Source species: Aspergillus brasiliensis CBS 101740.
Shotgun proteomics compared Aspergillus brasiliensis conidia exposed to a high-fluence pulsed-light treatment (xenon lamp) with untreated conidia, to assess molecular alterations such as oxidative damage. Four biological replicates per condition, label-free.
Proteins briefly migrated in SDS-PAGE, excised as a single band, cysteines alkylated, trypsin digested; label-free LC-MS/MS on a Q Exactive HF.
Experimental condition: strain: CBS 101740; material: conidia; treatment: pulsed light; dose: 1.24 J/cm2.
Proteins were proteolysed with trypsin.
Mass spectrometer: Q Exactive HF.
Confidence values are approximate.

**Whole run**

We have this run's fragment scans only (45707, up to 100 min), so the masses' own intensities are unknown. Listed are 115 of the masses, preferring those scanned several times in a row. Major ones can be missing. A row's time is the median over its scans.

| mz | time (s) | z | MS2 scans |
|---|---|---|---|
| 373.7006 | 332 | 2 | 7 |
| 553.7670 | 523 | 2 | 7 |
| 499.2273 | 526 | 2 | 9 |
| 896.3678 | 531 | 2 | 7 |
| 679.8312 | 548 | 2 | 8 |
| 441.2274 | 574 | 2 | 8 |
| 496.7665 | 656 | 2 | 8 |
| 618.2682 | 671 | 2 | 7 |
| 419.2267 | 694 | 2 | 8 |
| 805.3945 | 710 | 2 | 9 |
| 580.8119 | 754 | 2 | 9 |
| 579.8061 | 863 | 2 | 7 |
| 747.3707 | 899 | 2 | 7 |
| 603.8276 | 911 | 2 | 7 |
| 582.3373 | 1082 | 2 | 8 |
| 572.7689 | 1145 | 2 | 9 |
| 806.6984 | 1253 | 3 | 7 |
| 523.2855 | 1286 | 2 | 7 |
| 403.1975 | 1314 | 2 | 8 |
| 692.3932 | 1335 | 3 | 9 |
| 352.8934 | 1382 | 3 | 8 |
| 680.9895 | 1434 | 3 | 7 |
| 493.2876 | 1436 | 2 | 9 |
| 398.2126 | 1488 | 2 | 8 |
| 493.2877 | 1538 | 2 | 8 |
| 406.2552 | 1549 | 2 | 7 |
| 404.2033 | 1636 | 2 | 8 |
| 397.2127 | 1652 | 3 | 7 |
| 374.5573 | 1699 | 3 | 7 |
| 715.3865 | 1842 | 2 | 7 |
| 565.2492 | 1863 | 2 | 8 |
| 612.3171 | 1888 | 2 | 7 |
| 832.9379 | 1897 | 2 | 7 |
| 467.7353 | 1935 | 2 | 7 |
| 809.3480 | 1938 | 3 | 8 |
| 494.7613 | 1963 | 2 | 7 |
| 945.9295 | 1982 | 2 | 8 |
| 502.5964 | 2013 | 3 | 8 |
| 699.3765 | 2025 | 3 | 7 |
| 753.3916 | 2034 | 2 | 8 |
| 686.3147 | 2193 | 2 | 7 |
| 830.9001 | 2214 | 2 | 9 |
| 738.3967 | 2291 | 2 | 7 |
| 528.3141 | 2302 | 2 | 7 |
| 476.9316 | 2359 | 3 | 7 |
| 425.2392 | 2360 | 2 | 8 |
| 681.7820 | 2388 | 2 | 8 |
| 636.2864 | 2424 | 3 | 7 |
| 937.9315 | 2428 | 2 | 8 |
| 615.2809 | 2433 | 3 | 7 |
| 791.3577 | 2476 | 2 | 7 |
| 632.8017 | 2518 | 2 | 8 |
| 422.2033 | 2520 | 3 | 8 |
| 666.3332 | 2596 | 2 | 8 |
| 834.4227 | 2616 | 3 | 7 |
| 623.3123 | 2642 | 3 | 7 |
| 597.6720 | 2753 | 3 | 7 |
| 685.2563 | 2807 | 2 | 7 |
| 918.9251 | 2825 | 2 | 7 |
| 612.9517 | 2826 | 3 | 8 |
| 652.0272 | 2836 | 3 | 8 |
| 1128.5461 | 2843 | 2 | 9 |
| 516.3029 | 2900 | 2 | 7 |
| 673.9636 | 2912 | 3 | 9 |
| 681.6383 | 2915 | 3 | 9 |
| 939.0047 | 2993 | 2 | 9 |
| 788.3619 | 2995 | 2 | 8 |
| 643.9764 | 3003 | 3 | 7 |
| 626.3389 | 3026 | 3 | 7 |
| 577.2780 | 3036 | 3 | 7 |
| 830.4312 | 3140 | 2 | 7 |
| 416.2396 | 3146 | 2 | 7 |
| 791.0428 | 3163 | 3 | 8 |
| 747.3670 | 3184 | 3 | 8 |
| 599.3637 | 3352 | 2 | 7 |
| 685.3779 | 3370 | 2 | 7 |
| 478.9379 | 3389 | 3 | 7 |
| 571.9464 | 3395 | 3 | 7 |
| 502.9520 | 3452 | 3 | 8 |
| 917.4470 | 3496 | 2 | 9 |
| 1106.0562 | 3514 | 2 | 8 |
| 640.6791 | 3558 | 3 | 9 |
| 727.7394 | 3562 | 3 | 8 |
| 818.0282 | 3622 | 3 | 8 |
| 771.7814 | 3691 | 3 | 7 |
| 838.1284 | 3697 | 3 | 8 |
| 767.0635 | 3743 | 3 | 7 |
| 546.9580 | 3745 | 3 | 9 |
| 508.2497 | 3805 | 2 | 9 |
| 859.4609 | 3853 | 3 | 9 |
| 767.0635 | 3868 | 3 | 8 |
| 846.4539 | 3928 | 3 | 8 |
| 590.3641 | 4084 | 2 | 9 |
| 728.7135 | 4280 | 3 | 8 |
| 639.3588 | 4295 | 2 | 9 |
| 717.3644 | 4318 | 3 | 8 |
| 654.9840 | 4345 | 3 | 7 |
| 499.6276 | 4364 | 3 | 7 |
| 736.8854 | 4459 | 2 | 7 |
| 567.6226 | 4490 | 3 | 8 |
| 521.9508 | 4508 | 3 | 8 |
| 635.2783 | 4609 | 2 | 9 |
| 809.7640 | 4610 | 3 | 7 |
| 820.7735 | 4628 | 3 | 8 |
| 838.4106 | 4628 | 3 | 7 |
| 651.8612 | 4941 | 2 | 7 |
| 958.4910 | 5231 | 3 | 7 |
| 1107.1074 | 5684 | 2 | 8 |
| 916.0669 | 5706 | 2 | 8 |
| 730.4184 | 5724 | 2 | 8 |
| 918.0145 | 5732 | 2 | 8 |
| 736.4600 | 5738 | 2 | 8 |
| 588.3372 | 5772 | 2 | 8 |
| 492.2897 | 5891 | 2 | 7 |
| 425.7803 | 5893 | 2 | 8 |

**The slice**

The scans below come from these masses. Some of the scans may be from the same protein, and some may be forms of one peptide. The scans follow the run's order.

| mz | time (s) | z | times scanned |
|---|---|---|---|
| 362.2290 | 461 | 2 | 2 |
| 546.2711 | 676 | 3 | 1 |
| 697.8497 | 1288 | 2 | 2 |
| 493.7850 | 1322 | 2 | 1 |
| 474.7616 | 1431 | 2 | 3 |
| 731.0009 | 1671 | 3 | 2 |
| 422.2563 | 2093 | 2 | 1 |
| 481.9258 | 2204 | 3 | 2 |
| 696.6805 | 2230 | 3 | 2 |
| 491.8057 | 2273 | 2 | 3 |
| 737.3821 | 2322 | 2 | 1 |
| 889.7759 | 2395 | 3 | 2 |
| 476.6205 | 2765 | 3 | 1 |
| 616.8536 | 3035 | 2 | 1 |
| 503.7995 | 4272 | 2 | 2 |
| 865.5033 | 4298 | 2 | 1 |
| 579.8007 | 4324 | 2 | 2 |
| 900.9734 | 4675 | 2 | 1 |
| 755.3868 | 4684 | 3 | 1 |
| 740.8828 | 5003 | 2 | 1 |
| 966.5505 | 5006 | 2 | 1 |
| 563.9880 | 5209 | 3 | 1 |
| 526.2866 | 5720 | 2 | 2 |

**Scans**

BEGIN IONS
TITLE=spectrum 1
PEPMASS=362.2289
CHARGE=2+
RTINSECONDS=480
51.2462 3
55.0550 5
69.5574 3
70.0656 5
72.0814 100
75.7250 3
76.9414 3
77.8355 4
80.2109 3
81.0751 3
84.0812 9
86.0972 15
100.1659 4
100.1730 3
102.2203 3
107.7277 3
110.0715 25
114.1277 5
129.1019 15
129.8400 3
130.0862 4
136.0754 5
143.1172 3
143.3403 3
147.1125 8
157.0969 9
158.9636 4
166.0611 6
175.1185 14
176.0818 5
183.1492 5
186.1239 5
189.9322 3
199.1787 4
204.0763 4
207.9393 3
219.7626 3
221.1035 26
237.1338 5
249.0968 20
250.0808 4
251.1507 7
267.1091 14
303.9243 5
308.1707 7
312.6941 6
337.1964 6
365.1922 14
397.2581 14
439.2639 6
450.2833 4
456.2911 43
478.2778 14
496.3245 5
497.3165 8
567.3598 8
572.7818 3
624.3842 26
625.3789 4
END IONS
Best candidate: VGAVHLK
Match probability: 0.95
Protein: Rieske domain-containing protein (ASPBRDRAFT_200894, A0A1L9U4J5)
Fragment assignments: imm V (72.0814), imm K-NH3 (84.0812), imm L/I (86.0972), imm H (110.0715), a2 (129.1019), y1-NH3 (130.0862), y1 (147.1125), b2 (157.0969), internal VH (237.1338), internal HL (251.1507), internal AVH (308.1707), y6++ (312.6941), internal GAVH (365.1922), y3 (397.2581), y4 (496.3245), y5 (567.3598), y6 (624.3842)

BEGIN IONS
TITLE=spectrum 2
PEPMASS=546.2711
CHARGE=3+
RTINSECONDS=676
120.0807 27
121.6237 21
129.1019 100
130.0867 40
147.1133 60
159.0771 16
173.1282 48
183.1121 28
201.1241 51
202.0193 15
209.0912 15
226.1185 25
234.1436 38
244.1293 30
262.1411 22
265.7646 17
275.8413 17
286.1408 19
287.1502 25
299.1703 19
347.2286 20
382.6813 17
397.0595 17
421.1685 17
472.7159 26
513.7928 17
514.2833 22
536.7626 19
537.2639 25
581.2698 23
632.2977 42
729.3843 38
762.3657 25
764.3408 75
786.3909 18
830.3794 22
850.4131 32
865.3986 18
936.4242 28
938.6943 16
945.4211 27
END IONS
Best candidate: LSASVDKATPSSGDSSK
Match probability: 0.90
Protein: Rieske domain-containing protein (ASPBRDRAFT_200894, A0A1L9U4J5)
Fragment assignments: y1-H2O (129.1019), y1-NH3 (130.0867), y1 (147.1133), a2 (173.1282), b2-H2O (183.1121), b2 (201.1241), y2 (234.1436), internal TPS (286.1408), y8++ (382.6813), y12-H2O++ (581.2698), y16++ (762.3657), y8 (764.3408), y9 (865.3986), y10 (936.4242)

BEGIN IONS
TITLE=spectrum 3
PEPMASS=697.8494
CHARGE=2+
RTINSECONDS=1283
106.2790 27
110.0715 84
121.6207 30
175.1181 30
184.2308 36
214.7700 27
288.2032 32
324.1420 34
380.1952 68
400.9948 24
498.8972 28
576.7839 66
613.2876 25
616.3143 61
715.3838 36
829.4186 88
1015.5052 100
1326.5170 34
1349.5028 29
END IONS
Best candidate: IEHWNVAQNAGR
Match probability: 0.99
Protein: Rieske domain-containing protein (ASPBRDRAFT_200894, A0A1L9U4J5)
Fragment assignments: imm H (110.0715), y1 (175.1181), internal HW (324.1420), b3 (380.1952), y10++ (576.7839), y6 (616.3143), y7 (715.3838), y8 (829.4186), y9 (1015.5052)

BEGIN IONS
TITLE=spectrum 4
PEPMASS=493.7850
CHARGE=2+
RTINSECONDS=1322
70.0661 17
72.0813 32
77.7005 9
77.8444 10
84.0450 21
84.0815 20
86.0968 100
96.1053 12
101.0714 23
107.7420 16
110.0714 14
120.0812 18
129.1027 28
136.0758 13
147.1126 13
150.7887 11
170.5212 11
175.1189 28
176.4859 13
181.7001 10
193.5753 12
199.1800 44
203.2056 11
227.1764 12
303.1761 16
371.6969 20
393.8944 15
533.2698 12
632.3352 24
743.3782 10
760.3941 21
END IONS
Best candidate: ILQVTEQR
Match probability: 0.99
Protein: DNA damage-binding protein 1 (ASPBRDRAFT_122411, A0A1L9UP73)
Fragment assignments: imm V (72.0813), imm E-H2O (84.0450), imm L/I (86.0968), imm Q (101.0714), y1 (175.1189), a2 (199.1800), b2 (227.1764), y2 (303.1761), y6-H2O++ (371.6969), y4 (533.2698), y5 (632.3352), y6-NH3 (743.3782), y6 (760.3941)

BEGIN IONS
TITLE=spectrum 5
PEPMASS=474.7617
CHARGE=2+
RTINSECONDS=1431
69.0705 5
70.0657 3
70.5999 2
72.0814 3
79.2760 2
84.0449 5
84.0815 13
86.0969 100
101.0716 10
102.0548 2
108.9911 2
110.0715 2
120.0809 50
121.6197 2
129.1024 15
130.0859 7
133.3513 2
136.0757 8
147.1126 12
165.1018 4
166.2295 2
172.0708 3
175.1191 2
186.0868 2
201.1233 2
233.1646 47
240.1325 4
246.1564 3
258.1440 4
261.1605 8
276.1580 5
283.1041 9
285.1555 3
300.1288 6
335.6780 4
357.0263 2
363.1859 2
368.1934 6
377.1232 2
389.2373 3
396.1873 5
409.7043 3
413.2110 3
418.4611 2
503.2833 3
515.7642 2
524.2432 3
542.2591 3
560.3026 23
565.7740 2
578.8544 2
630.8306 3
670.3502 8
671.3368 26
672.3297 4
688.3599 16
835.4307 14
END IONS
Best candidate: IFQGNLEK
Match probability: 0.99
Protein: Rieske domain-containing protein (ASPBRDRAFT_200894, A0A1L9U4J5)
Fragment assignments: imm E-H2O (84.0449), imm K-NH3 (84.0815), imm L/I (86.0969), imm Q (101.0716), imm E (102.0548), imm F (120.0809), y1-H2O (129.1024), y1-NH3 (130.0859), y1 (147.1126), internal GN (172.0708), internal QG (186.0868), a2 (233.1646), y2-H2O (258.1440), b2 (261.1605), y2 (276.1580), internal GNL (285.1555), internal QGN (300.1288), y6-H2O++ (335.6780), y3 (389.2373), y7-NH3++ (409.7043), internal QGNL (413.2110), y4 (503.2833), y5 (560.3026), y6-H2O (670.3502), y6-NH3 (671.3368), y6 (688.3599), y7 (835.4307)

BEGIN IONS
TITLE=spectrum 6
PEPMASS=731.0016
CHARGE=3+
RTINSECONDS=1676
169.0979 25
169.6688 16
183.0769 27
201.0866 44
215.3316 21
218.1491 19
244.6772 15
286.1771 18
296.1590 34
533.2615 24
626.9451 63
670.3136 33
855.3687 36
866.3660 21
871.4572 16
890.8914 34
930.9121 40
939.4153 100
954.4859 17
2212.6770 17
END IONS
Best candidate: [+42.0106]-ASLPAGSC[+57.0215]C[+57.0215]YQGVKHEGEAK
Match probability: 0.90
Protein: Dienelactone hydrolase domain-containing protein (ASPBRDRAFT_26792, A0A1L9UXA9)
Fragment assignments: internal PA (169.0979), b2-H2O (183.0769), b2 (201.0866), y2 (218.1491), a3 (286.1771), b3-H2O (296.1590), y5 (533.2615), y6 (670.3136), y15++ (855.3687), y16++ (890.8914), y17-NH3++ (930.9121), y17++ (939.4153)

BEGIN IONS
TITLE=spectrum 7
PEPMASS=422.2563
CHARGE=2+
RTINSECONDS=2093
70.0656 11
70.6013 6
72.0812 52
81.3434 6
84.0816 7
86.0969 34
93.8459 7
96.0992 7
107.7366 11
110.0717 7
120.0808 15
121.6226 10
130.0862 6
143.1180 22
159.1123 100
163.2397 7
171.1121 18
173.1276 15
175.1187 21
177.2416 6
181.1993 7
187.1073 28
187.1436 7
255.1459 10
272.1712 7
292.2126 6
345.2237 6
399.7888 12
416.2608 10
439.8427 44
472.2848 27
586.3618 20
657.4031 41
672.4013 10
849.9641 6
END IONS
Best candidate: SVAGIAGLR
Match probability: 0.99
Protein: homoisocitrate dehydrogenase (ASPBRDRAFT_32760, A0A1L9UBG7)
Fragment assignments: imm V (72.0812), imm L/I (86.0969), internal VA-CO (143.1180), a2 (159.1123), internal VA (171.1121), y1 (175.1187), b2 (187.1073), y3 (345.2237), y4 (416.2608), y6 (586.3618), y7 (657.4031)

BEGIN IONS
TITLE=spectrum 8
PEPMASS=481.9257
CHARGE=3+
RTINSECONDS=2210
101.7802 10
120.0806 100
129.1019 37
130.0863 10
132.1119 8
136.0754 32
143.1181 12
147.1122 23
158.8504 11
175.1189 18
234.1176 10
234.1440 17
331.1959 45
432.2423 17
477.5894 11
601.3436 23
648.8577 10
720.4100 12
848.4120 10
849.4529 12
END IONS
Best candidate: FVRPTFTYTPSK
Match probability: 0.99
Protein: NADH dehydrogenase [ubiquinone] 1 alpha subcomplex subunit 13 (ASPBRDRAFT_43482, A0A1L9UKN1)
Fragment assignments: imm F (120.0806), y1-H2O (129.1019), y1-NH3 (130.0863), imm Y (136.0754), y1 (147.1122), y2 (234.1440), y3 (331.1959), y4 (432.2423), b5 (601.3436), b7 (849.4529)

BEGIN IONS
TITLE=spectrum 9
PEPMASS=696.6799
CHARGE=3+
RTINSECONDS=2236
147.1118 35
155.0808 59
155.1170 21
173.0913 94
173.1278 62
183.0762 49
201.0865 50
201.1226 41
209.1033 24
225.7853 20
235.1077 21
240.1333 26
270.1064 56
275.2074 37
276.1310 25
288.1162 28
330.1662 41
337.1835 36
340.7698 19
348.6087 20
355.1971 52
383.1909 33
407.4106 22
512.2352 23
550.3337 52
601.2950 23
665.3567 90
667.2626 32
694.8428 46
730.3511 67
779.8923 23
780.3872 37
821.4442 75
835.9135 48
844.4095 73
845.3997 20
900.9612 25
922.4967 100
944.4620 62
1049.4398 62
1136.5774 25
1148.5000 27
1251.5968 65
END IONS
Best candidate: EASIEVAHDDVTGVDFQKK
Match probability: 0.99
Protein: Rieske domain-containing protein (ASPBRDRAFT_200894, A0A1L9U4J5)
Fragment assignments: y1 (147.1118), a2 (173.0913), internal SI-CO (173.1278), b2-H2O (183.0762), b2 (201.0865), internal SI (201.1226), internal AH (209.1033), b3-H2O (270.1064), y2 (275.2074), internal FQ (276.1310), b3 (288.1162), internal SIE (330.1662), b4-H2O (383.1909), b5-H2O (512.2352), y4 (550.3337), y5 (665.3567), y12++ (694.8428), y13++ (730.3511), y14++ (779.8923), y14++ M+1 (780.3872), y7 (821.4442), y15-NH3++ (835.9135), y15++ (844.4095), y16++ (900.9612), y8 (922.4967), y17++ (944.4620), b10-H2O (1049.4398), y10 (1136.5774), b11-H2O (1148.5000), y11 (1251.5968)

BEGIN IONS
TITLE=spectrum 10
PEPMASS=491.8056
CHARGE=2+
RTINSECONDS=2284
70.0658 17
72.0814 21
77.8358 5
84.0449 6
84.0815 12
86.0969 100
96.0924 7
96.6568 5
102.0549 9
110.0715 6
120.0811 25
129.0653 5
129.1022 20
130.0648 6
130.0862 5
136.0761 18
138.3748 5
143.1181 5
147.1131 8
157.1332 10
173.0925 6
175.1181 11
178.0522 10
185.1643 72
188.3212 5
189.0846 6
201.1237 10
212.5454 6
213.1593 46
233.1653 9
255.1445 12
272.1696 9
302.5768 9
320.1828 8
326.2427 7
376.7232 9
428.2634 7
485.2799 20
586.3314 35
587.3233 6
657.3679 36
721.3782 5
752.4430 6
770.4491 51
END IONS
Best candidate: LVLATGGVPR
Match probability: 0.99
Protein: Rieske domain-containing protein (ASPBRDRAFT_200894, A0A1L9U4J5)
Fragment assignments: imm P (70.0658), imm V (72.0814), imm L/I (86.0969), internal AT (173.0925), y1 (175.1181), a2 (185.1643), b2 (213.1593), y2-NH3 (255.1445), y2 (272.1696), y7-H2O++ (320.1828), b3 (326.2427), y8-H2O++ (376.7232), y4 (428.2634), y5 (485.2799), y6 (586.3314), y7 (657.3679), y8-H2O (752.4430), y8 (770.4491)

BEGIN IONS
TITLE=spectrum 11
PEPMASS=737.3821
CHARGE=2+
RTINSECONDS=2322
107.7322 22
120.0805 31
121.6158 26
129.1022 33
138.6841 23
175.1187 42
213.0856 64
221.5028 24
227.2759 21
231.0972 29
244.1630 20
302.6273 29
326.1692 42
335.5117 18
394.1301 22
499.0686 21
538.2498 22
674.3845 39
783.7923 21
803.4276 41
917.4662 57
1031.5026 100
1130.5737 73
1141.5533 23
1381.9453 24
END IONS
Best candidate: ETIVNNESGEIIR
Match probability: 0.99
Protein: GST C-terminal domain-containing protein (ASPBRDRAFT_200182, A0A1L9U7E3)
Fragment assignments: y1 (175.1187), b2-H2O (213.0856), b2 (231.0972), b3-H2O (326.1692), y6 (674.3845), y7 (803.4276), y8 (917.4662), y9 (1031.5026), y10 (1130.5737)

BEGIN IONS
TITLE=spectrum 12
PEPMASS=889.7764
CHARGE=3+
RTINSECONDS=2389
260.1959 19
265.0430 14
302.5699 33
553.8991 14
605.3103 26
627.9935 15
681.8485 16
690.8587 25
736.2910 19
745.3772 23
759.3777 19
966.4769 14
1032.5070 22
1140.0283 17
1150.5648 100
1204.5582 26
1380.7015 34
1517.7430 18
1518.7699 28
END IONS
Best candidate: HLRPGQIDAGYTAHPSFVDSEELK
Match probability: 0.90
Protein: Dienelactone hydrolase domain-containing protein (ASPBRDRAFT_26792, A0A1L9UXA9)
Fragment assignments: y2 (260.1959), y5 (605.3103), b13-H2O++ (681.8485), b13++ (690.8587), b14++ (759.3777), y8 (966.4769), b21++ (1140.0283), y10 (1150.5648), b22++ (1204.5582), b13 (1380.7015), b14 (1517.7430)

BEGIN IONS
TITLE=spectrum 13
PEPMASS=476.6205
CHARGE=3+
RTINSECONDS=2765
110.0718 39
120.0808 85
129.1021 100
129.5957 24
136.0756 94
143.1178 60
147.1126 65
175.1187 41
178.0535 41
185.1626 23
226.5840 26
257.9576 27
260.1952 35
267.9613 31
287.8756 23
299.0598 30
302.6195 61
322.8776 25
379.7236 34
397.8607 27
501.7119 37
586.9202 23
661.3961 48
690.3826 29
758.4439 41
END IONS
Best candidate: KVLESLPSSLNLK
Match probability: 0.90
Protein: homoisocitrate dehydrogenase (ASPBRDRAFT_32760, A0A1L9UBG7)
Fragment assignments: y1-H2O (129.1021), y1 (147.1126), y2 (260.1952), y7++ (379.7236), y6 (661.3961), y7 (758.4439)

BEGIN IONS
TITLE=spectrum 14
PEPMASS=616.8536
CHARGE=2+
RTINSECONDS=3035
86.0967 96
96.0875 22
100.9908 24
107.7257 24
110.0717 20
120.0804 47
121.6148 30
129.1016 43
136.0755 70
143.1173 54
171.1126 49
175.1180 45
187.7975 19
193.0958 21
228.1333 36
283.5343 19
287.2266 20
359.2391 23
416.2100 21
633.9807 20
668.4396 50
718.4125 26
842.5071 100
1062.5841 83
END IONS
Best candidate: VAGYSSPIVALR
Match probability: 0.99
Protein: homoisocitrate dehydrogenase (ASPBRDRAFT_32760, A0A1L9UBG7)
Fragment assignments: imm L/I (86.0967), imm Y (136.0755), a2 (143.1173), b2 (171.1126), y1 (175.1180), b3 (228.1333), y3 (359.2391), y6 (668.4396), y8 (842.5071), y10 (1062.5841)

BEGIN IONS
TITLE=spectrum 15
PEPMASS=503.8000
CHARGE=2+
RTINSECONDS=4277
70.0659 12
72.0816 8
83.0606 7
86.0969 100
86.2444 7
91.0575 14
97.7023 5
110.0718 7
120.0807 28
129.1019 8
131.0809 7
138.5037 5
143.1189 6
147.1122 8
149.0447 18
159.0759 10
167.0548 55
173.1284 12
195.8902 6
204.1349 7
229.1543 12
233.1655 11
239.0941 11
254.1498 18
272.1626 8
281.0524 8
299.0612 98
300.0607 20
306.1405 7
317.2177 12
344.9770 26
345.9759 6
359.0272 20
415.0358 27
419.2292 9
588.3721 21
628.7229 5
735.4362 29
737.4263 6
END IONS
Best candidate: ASIFGTLLGK
Match probability: 0.99
Protein: PH domain-containing protein (ASPBRDRAFT_204813, A0A1L9UT24)
Fragment assignments: imm L/I (86.0969), imm F (120.0807), y1-H2O (129.1019), a2 (131.0809), y1 (147.1122), b2 (159.0759), y2 (204.1349), b3-H2O (254.1498), b3 (272.1626), y3 (317.2177), b4 (419.2292), y6 (588.3721), y7 (735.4362)

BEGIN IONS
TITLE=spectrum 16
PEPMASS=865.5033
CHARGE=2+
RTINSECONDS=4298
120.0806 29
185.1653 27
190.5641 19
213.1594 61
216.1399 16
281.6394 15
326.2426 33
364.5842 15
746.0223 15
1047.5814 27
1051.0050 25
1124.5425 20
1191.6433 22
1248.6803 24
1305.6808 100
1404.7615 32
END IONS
Best candidate: LVIVGGGSGTFGVVQAIR
Match probability: 0.90
Protein: Rieske domain-containing protein (ASPBRDRAFT_200894, A0A1L9U4J5)
Fragment assignments: imm F (120.0806), a2 (185.1653), b2 (213.1594), b3 (326.2426), y10 (1047.5814), y12 (1191.6433), y13 (1248.6803), y14 (1305.6808), y15 (1404.7615)

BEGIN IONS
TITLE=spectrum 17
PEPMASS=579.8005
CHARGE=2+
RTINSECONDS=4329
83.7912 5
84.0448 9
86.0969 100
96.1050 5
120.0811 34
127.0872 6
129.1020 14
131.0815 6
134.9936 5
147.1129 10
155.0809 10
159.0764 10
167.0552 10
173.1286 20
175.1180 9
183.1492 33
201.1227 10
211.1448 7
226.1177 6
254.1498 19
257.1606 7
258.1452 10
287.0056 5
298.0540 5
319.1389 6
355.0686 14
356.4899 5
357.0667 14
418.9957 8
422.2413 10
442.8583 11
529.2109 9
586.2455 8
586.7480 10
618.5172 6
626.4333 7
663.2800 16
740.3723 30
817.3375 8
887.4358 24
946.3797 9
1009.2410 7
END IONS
Best candidate: ASLFGNFFQK
Match probability: 0.99
Protein: PH domain-containing protein (ASPBRDRAFT_204813, A0A1L9UT24)
Fragment assignments: imm Q-NH3 (84.0448), imm L/I (86.0969), imm F (120.0811), y1-H2O (129.1020), a2 (131.0815), y1 (147.1129), b2 (159.0764), internal SL-CO (173.1286), internal SL (201.1227), b3-H2O (254.1498), y2-H2O (257.1606), y2-NH3 (258.1452), internal FGN (319.1389), y3 (422.2413), y6 (740.3723), y7 (887.4358)

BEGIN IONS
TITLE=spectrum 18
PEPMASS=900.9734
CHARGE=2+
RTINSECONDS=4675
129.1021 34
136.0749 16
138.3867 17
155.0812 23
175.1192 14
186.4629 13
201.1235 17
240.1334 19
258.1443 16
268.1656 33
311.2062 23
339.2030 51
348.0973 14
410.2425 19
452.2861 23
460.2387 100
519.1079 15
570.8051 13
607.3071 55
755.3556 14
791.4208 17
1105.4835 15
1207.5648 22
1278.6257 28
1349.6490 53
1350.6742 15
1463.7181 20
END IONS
Best candidate: GPLAIAAAETDAIFPSEK
Match probability: 0.99
Protein: Dienelactone hydrolase domain-containing protein (ASPBRDRAFT_26792, A0A1L9UXA9)
Fragment assignments: y1-H2O (129.1021), b2 (155.0812), y2-H2O (258.1443), b3 (268.1656), a4 (311.2062), b4 (339.2030), b5 (452.2861), y4 (460.2387), y5 (607.3071), y7 (791.4208), y11 (1207.5648), y12 (1278.6257), y13 (1349.6490)

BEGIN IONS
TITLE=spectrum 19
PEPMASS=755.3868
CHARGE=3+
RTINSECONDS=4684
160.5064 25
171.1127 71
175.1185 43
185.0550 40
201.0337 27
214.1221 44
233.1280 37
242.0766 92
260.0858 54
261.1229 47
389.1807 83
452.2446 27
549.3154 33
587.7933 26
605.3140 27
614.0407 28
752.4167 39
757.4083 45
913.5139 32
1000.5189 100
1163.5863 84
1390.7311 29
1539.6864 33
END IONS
Best candidate: DSGLPYQINLYSGVAHGFAVR
Match probability: 0.90
Protein: Dienelactone hydrolase domain-containing protein (ASPBRDRAFT_26792, A0A1L9UXA9)
Fragment assignments: internal GL (171.1127), y1 (175.1185), b2-H2O (185.0550), internal PY-CO (233.1280), b3-H2O (242.0766), b3 (260.0858), internal PY (261.1229), internal PYQ (389.1807), y5 (549.3154), y14++ (752.4167), y7 (757.4083), y9 (913.5139), y10 (1000.5189), y11 (1163.5863), y13 (1390.7311)

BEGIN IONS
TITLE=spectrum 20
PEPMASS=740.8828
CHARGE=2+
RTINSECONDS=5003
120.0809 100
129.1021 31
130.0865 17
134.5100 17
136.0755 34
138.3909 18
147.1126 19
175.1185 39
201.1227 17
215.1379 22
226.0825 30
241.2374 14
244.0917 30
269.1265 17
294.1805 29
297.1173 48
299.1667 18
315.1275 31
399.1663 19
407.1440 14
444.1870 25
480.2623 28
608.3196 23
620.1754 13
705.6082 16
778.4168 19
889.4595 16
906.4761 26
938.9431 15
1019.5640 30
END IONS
Best candidate: ENAFLQAVQWFK
Match probability: 0.99
Protein: Dienelactone hydrolase domain-containing protein (ASPBRDRAFT_26792, A0A1L9UXA9)
Fragment assignments: imm F (120.0809), y1-H2O (129.1021), y1-NH3 (130.0865), y1 (147.1126), b2-H2O (226.0825), b2 (244.0917), y2 (294.1805), b3-H2O (297.1173), b3 (315.1275), b4-H2O (444.1870), y3 (480.2623), y4 (608.3196), y6 (778.4168), y7-NH3 (889.4595), y7 (906.4761), y8 (1019.5640)

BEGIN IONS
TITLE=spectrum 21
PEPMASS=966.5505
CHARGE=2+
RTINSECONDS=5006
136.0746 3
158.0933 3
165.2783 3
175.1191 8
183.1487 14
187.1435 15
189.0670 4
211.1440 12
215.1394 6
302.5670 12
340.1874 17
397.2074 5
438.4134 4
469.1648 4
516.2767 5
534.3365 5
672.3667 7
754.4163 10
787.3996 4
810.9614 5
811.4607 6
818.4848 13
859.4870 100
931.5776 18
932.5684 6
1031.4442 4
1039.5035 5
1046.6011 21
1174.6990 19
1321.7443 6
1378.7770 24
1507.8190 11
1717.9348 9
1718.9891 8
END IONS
Best candidate: TLPLEGFKDLGNIFVLR
Match probability: 0.99
Protein: Rieske domain-containing protein (ASPBRDRAFT_200894, A0A1L9U4J5)
Fragment assignments: y1-NH3 (158.0933), y1 (175.1191), internal LP-CO (183.1487), a2 (187.1435), internal LP (211.1440), b2 (215.1394), internal PLE (340.1874), internal PLEG (397.2074), y4 (534.3365), internal PLEGFK (672.3667), y13++ (754.4163), y14++ (810.9614), y14++ M+1 (811.4607), y7 (818.4848), y15++ (859.4870), y8 (931.5776), y9 (1046.6011), y10 (1174.6990), y11 (1321.7443), y12 (1378.7770), y13 (1507.8190), y15 (1717.9348)

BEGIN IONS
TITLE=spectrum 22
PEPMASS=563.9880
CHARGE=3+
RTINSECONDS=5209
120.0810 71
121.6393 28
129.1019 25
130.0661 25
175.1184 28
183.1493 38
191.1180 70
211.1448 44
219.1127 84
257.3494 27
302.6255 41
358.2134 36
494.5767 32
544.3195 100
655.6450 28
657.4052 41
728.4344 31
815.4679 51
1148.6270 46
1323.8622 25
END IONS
Best candidate: AFIPIFWSALGAQLR
Match probability: 0.99
Protein: Rieske domain-containing protein (ASPBRDRAFT_200894, A0A1L9U4J5)
Fragment assignments: imm F (120.0810), y1 (175.1184), internal IP-CO (183.1493), a2 (191.1180), internal IP (211.1448), b2 (219.1127), internal FIP (358.2134), y5 (544.3195), y6 (657.4052), y7 (728.4344), y8 (815.4679), y10 (1148.6270)

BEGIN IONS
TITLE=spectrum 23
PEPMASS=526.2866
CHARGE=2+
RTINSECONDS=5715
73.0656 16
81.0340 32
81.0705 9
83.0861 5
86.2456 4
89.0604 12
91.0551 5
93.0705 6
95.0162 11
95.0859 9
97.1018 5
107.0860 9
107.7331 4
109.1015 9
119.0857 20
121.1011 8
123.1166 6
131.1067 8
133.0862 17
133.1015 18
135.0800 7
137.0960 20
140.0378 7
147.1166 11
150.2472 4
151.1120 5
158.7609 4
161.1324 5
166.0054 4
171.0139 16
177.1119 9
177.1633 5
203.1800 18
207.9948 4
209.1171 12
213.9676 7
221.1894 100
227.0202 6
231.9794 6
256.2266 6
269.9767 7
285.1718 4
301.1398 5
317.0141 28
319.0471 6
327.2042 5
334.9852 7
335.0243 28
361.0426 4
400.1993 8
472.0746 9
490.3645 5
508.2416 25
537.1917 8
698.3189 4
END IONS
Best candidate: no reliable match

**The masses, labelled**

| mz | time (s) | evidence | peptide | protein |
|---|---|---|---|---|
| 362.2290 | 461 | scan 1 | VGAVHLK | Rieske domain-containing protein (A0A1L9U4J5) |
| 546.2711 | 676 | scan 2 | LSASVDKATPSSGDSSK | Rieske domain-containing protein (A0A1L9U4J5) |
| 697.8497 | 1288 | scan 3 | IEHWNVAQNAGR | Rieske domain-containing protein (A0A1L9U4J5) |
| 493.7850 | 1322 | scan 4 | ILQVTEQR | DNA damage-binding protein 1 (A0A1L9UP73) |
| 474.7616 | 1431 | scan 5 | IFQGNLEK | Rieske domain-containing protein (A0A1L9U4J5) |
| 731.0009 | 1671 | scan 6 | [+42.0106]-ASLPAGSC[+57.0215]C[+57.0215]YQGVKHEGEAK | Dienelactone hydrolase domain-containing protein (A0A1L9UXA9) |
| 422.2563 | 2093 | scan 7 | SVAGIAGLR | homoisocitrate dehydrogenase (A0A1L9UBG7) |
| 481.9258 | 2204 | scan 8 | FVRPTFTYTPSK | NADH dehydrogenase [ubiquinone] 1 alpha subcomplex subunit 13 (A0A1L9UKN1) |
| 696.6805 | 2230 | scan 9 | EASIEVAHDDVTGVDFQKK | Rieske domain-containing protein (A0A1L9U4J5) |
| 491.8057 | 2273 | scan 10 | LVLATGGVPR | Rieske domain-containing protein (A0A1L9U4J5) |
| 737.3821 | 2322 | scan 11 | ETIVNNESGEIIR | GST C-terminal domain-containing protein (A0A1L9U7E3) |
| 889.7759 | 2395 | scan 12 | HLRPGQIDAGYTAHPSFVDSEELK | Dienelactone hydrolase domain-containing protein (A0A1L9UXA9) |
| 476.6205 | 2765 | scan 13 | KVLESLPSSLNLK | homoisocitrate dehydrogenase (A0A1L9UBG7) |
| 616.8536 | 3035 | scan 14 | VAGYSSPIVALR | homoisocitrate dehydrogenase (A0A1L9UBG7) |
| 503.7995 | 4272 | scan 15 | ASIFGTLLGK | PH domain-containing protein (A0A1L9UT24) |
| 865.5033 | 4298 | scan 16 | LVIVGGGSGTFGVVQAIR | Rieske domain-containing protein (A0A1L9U4J5) |
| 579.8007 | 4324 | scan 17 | ASLFGNFFQK | PH domain-containing protein (A0A1L9UT24) |
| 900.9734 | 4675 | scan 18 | GPLAIAAAETDAIFPSEK | Dienelactone hydrolase domain-containing protein (A0A1L9UXA9) |
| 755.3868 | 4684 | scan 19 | DSGLPYQINLYSGVAHGFAVR | Dienelactone hydrolase domain-containing protein (A0A1L9UXA9) |
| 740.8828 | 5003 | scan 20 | ENAFLQAVQWFK | Dienelactone hydrolase domain-containing protein (A0A1L9UXA9) |
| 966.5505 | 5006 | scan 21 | TLPLEGFKDLGNIFVLR | Rieske domain-containing protein (A0A1L9U4J5) |
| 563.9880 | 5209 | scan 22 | AFIPIFWSALGAQLR | Rieske domain-containing protein (A0A1L9U4J5) |
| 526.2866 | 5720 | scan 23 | unknown | - |

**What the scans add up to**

- Scans 1, 2, 3, 5, 9, 10, 16, 21 and 22: 9 peptides of Rieske domain-containing protein (ASPBRDRAFT_200894, A0A1L9U4J5). These scans cover residues 133-150, 195-213, 228-254, 317-324, 331-354, 432-443 and 462-476 of its 556 residues.
- Scans 6, 12, 18, 19 and 20: 5 peptides of Dienelactone hydrolase domain-containing protein (ASPBRDRAFT_26792, A0A1L9UXA9). These scans cover residues 2-21, 153-176, 180-197, 207-227 and 240-251 of its 254 residues.
- Scans 7, 13 and 14: 3 peptides of homoisocitrate dehydrogenase (ASPBRDRAFT_32760, A0A1L9UBG7). These scans cover residues 28-40, 87-98 and 180-188 of its 361 residues.
- Scans 15 and 17: 2 peptides of PH domain-containing protein (ASPBRDRAFT_204813, A0A1L9UT24). These scans cover residues 270-279 and 357-366 of its 536 residues.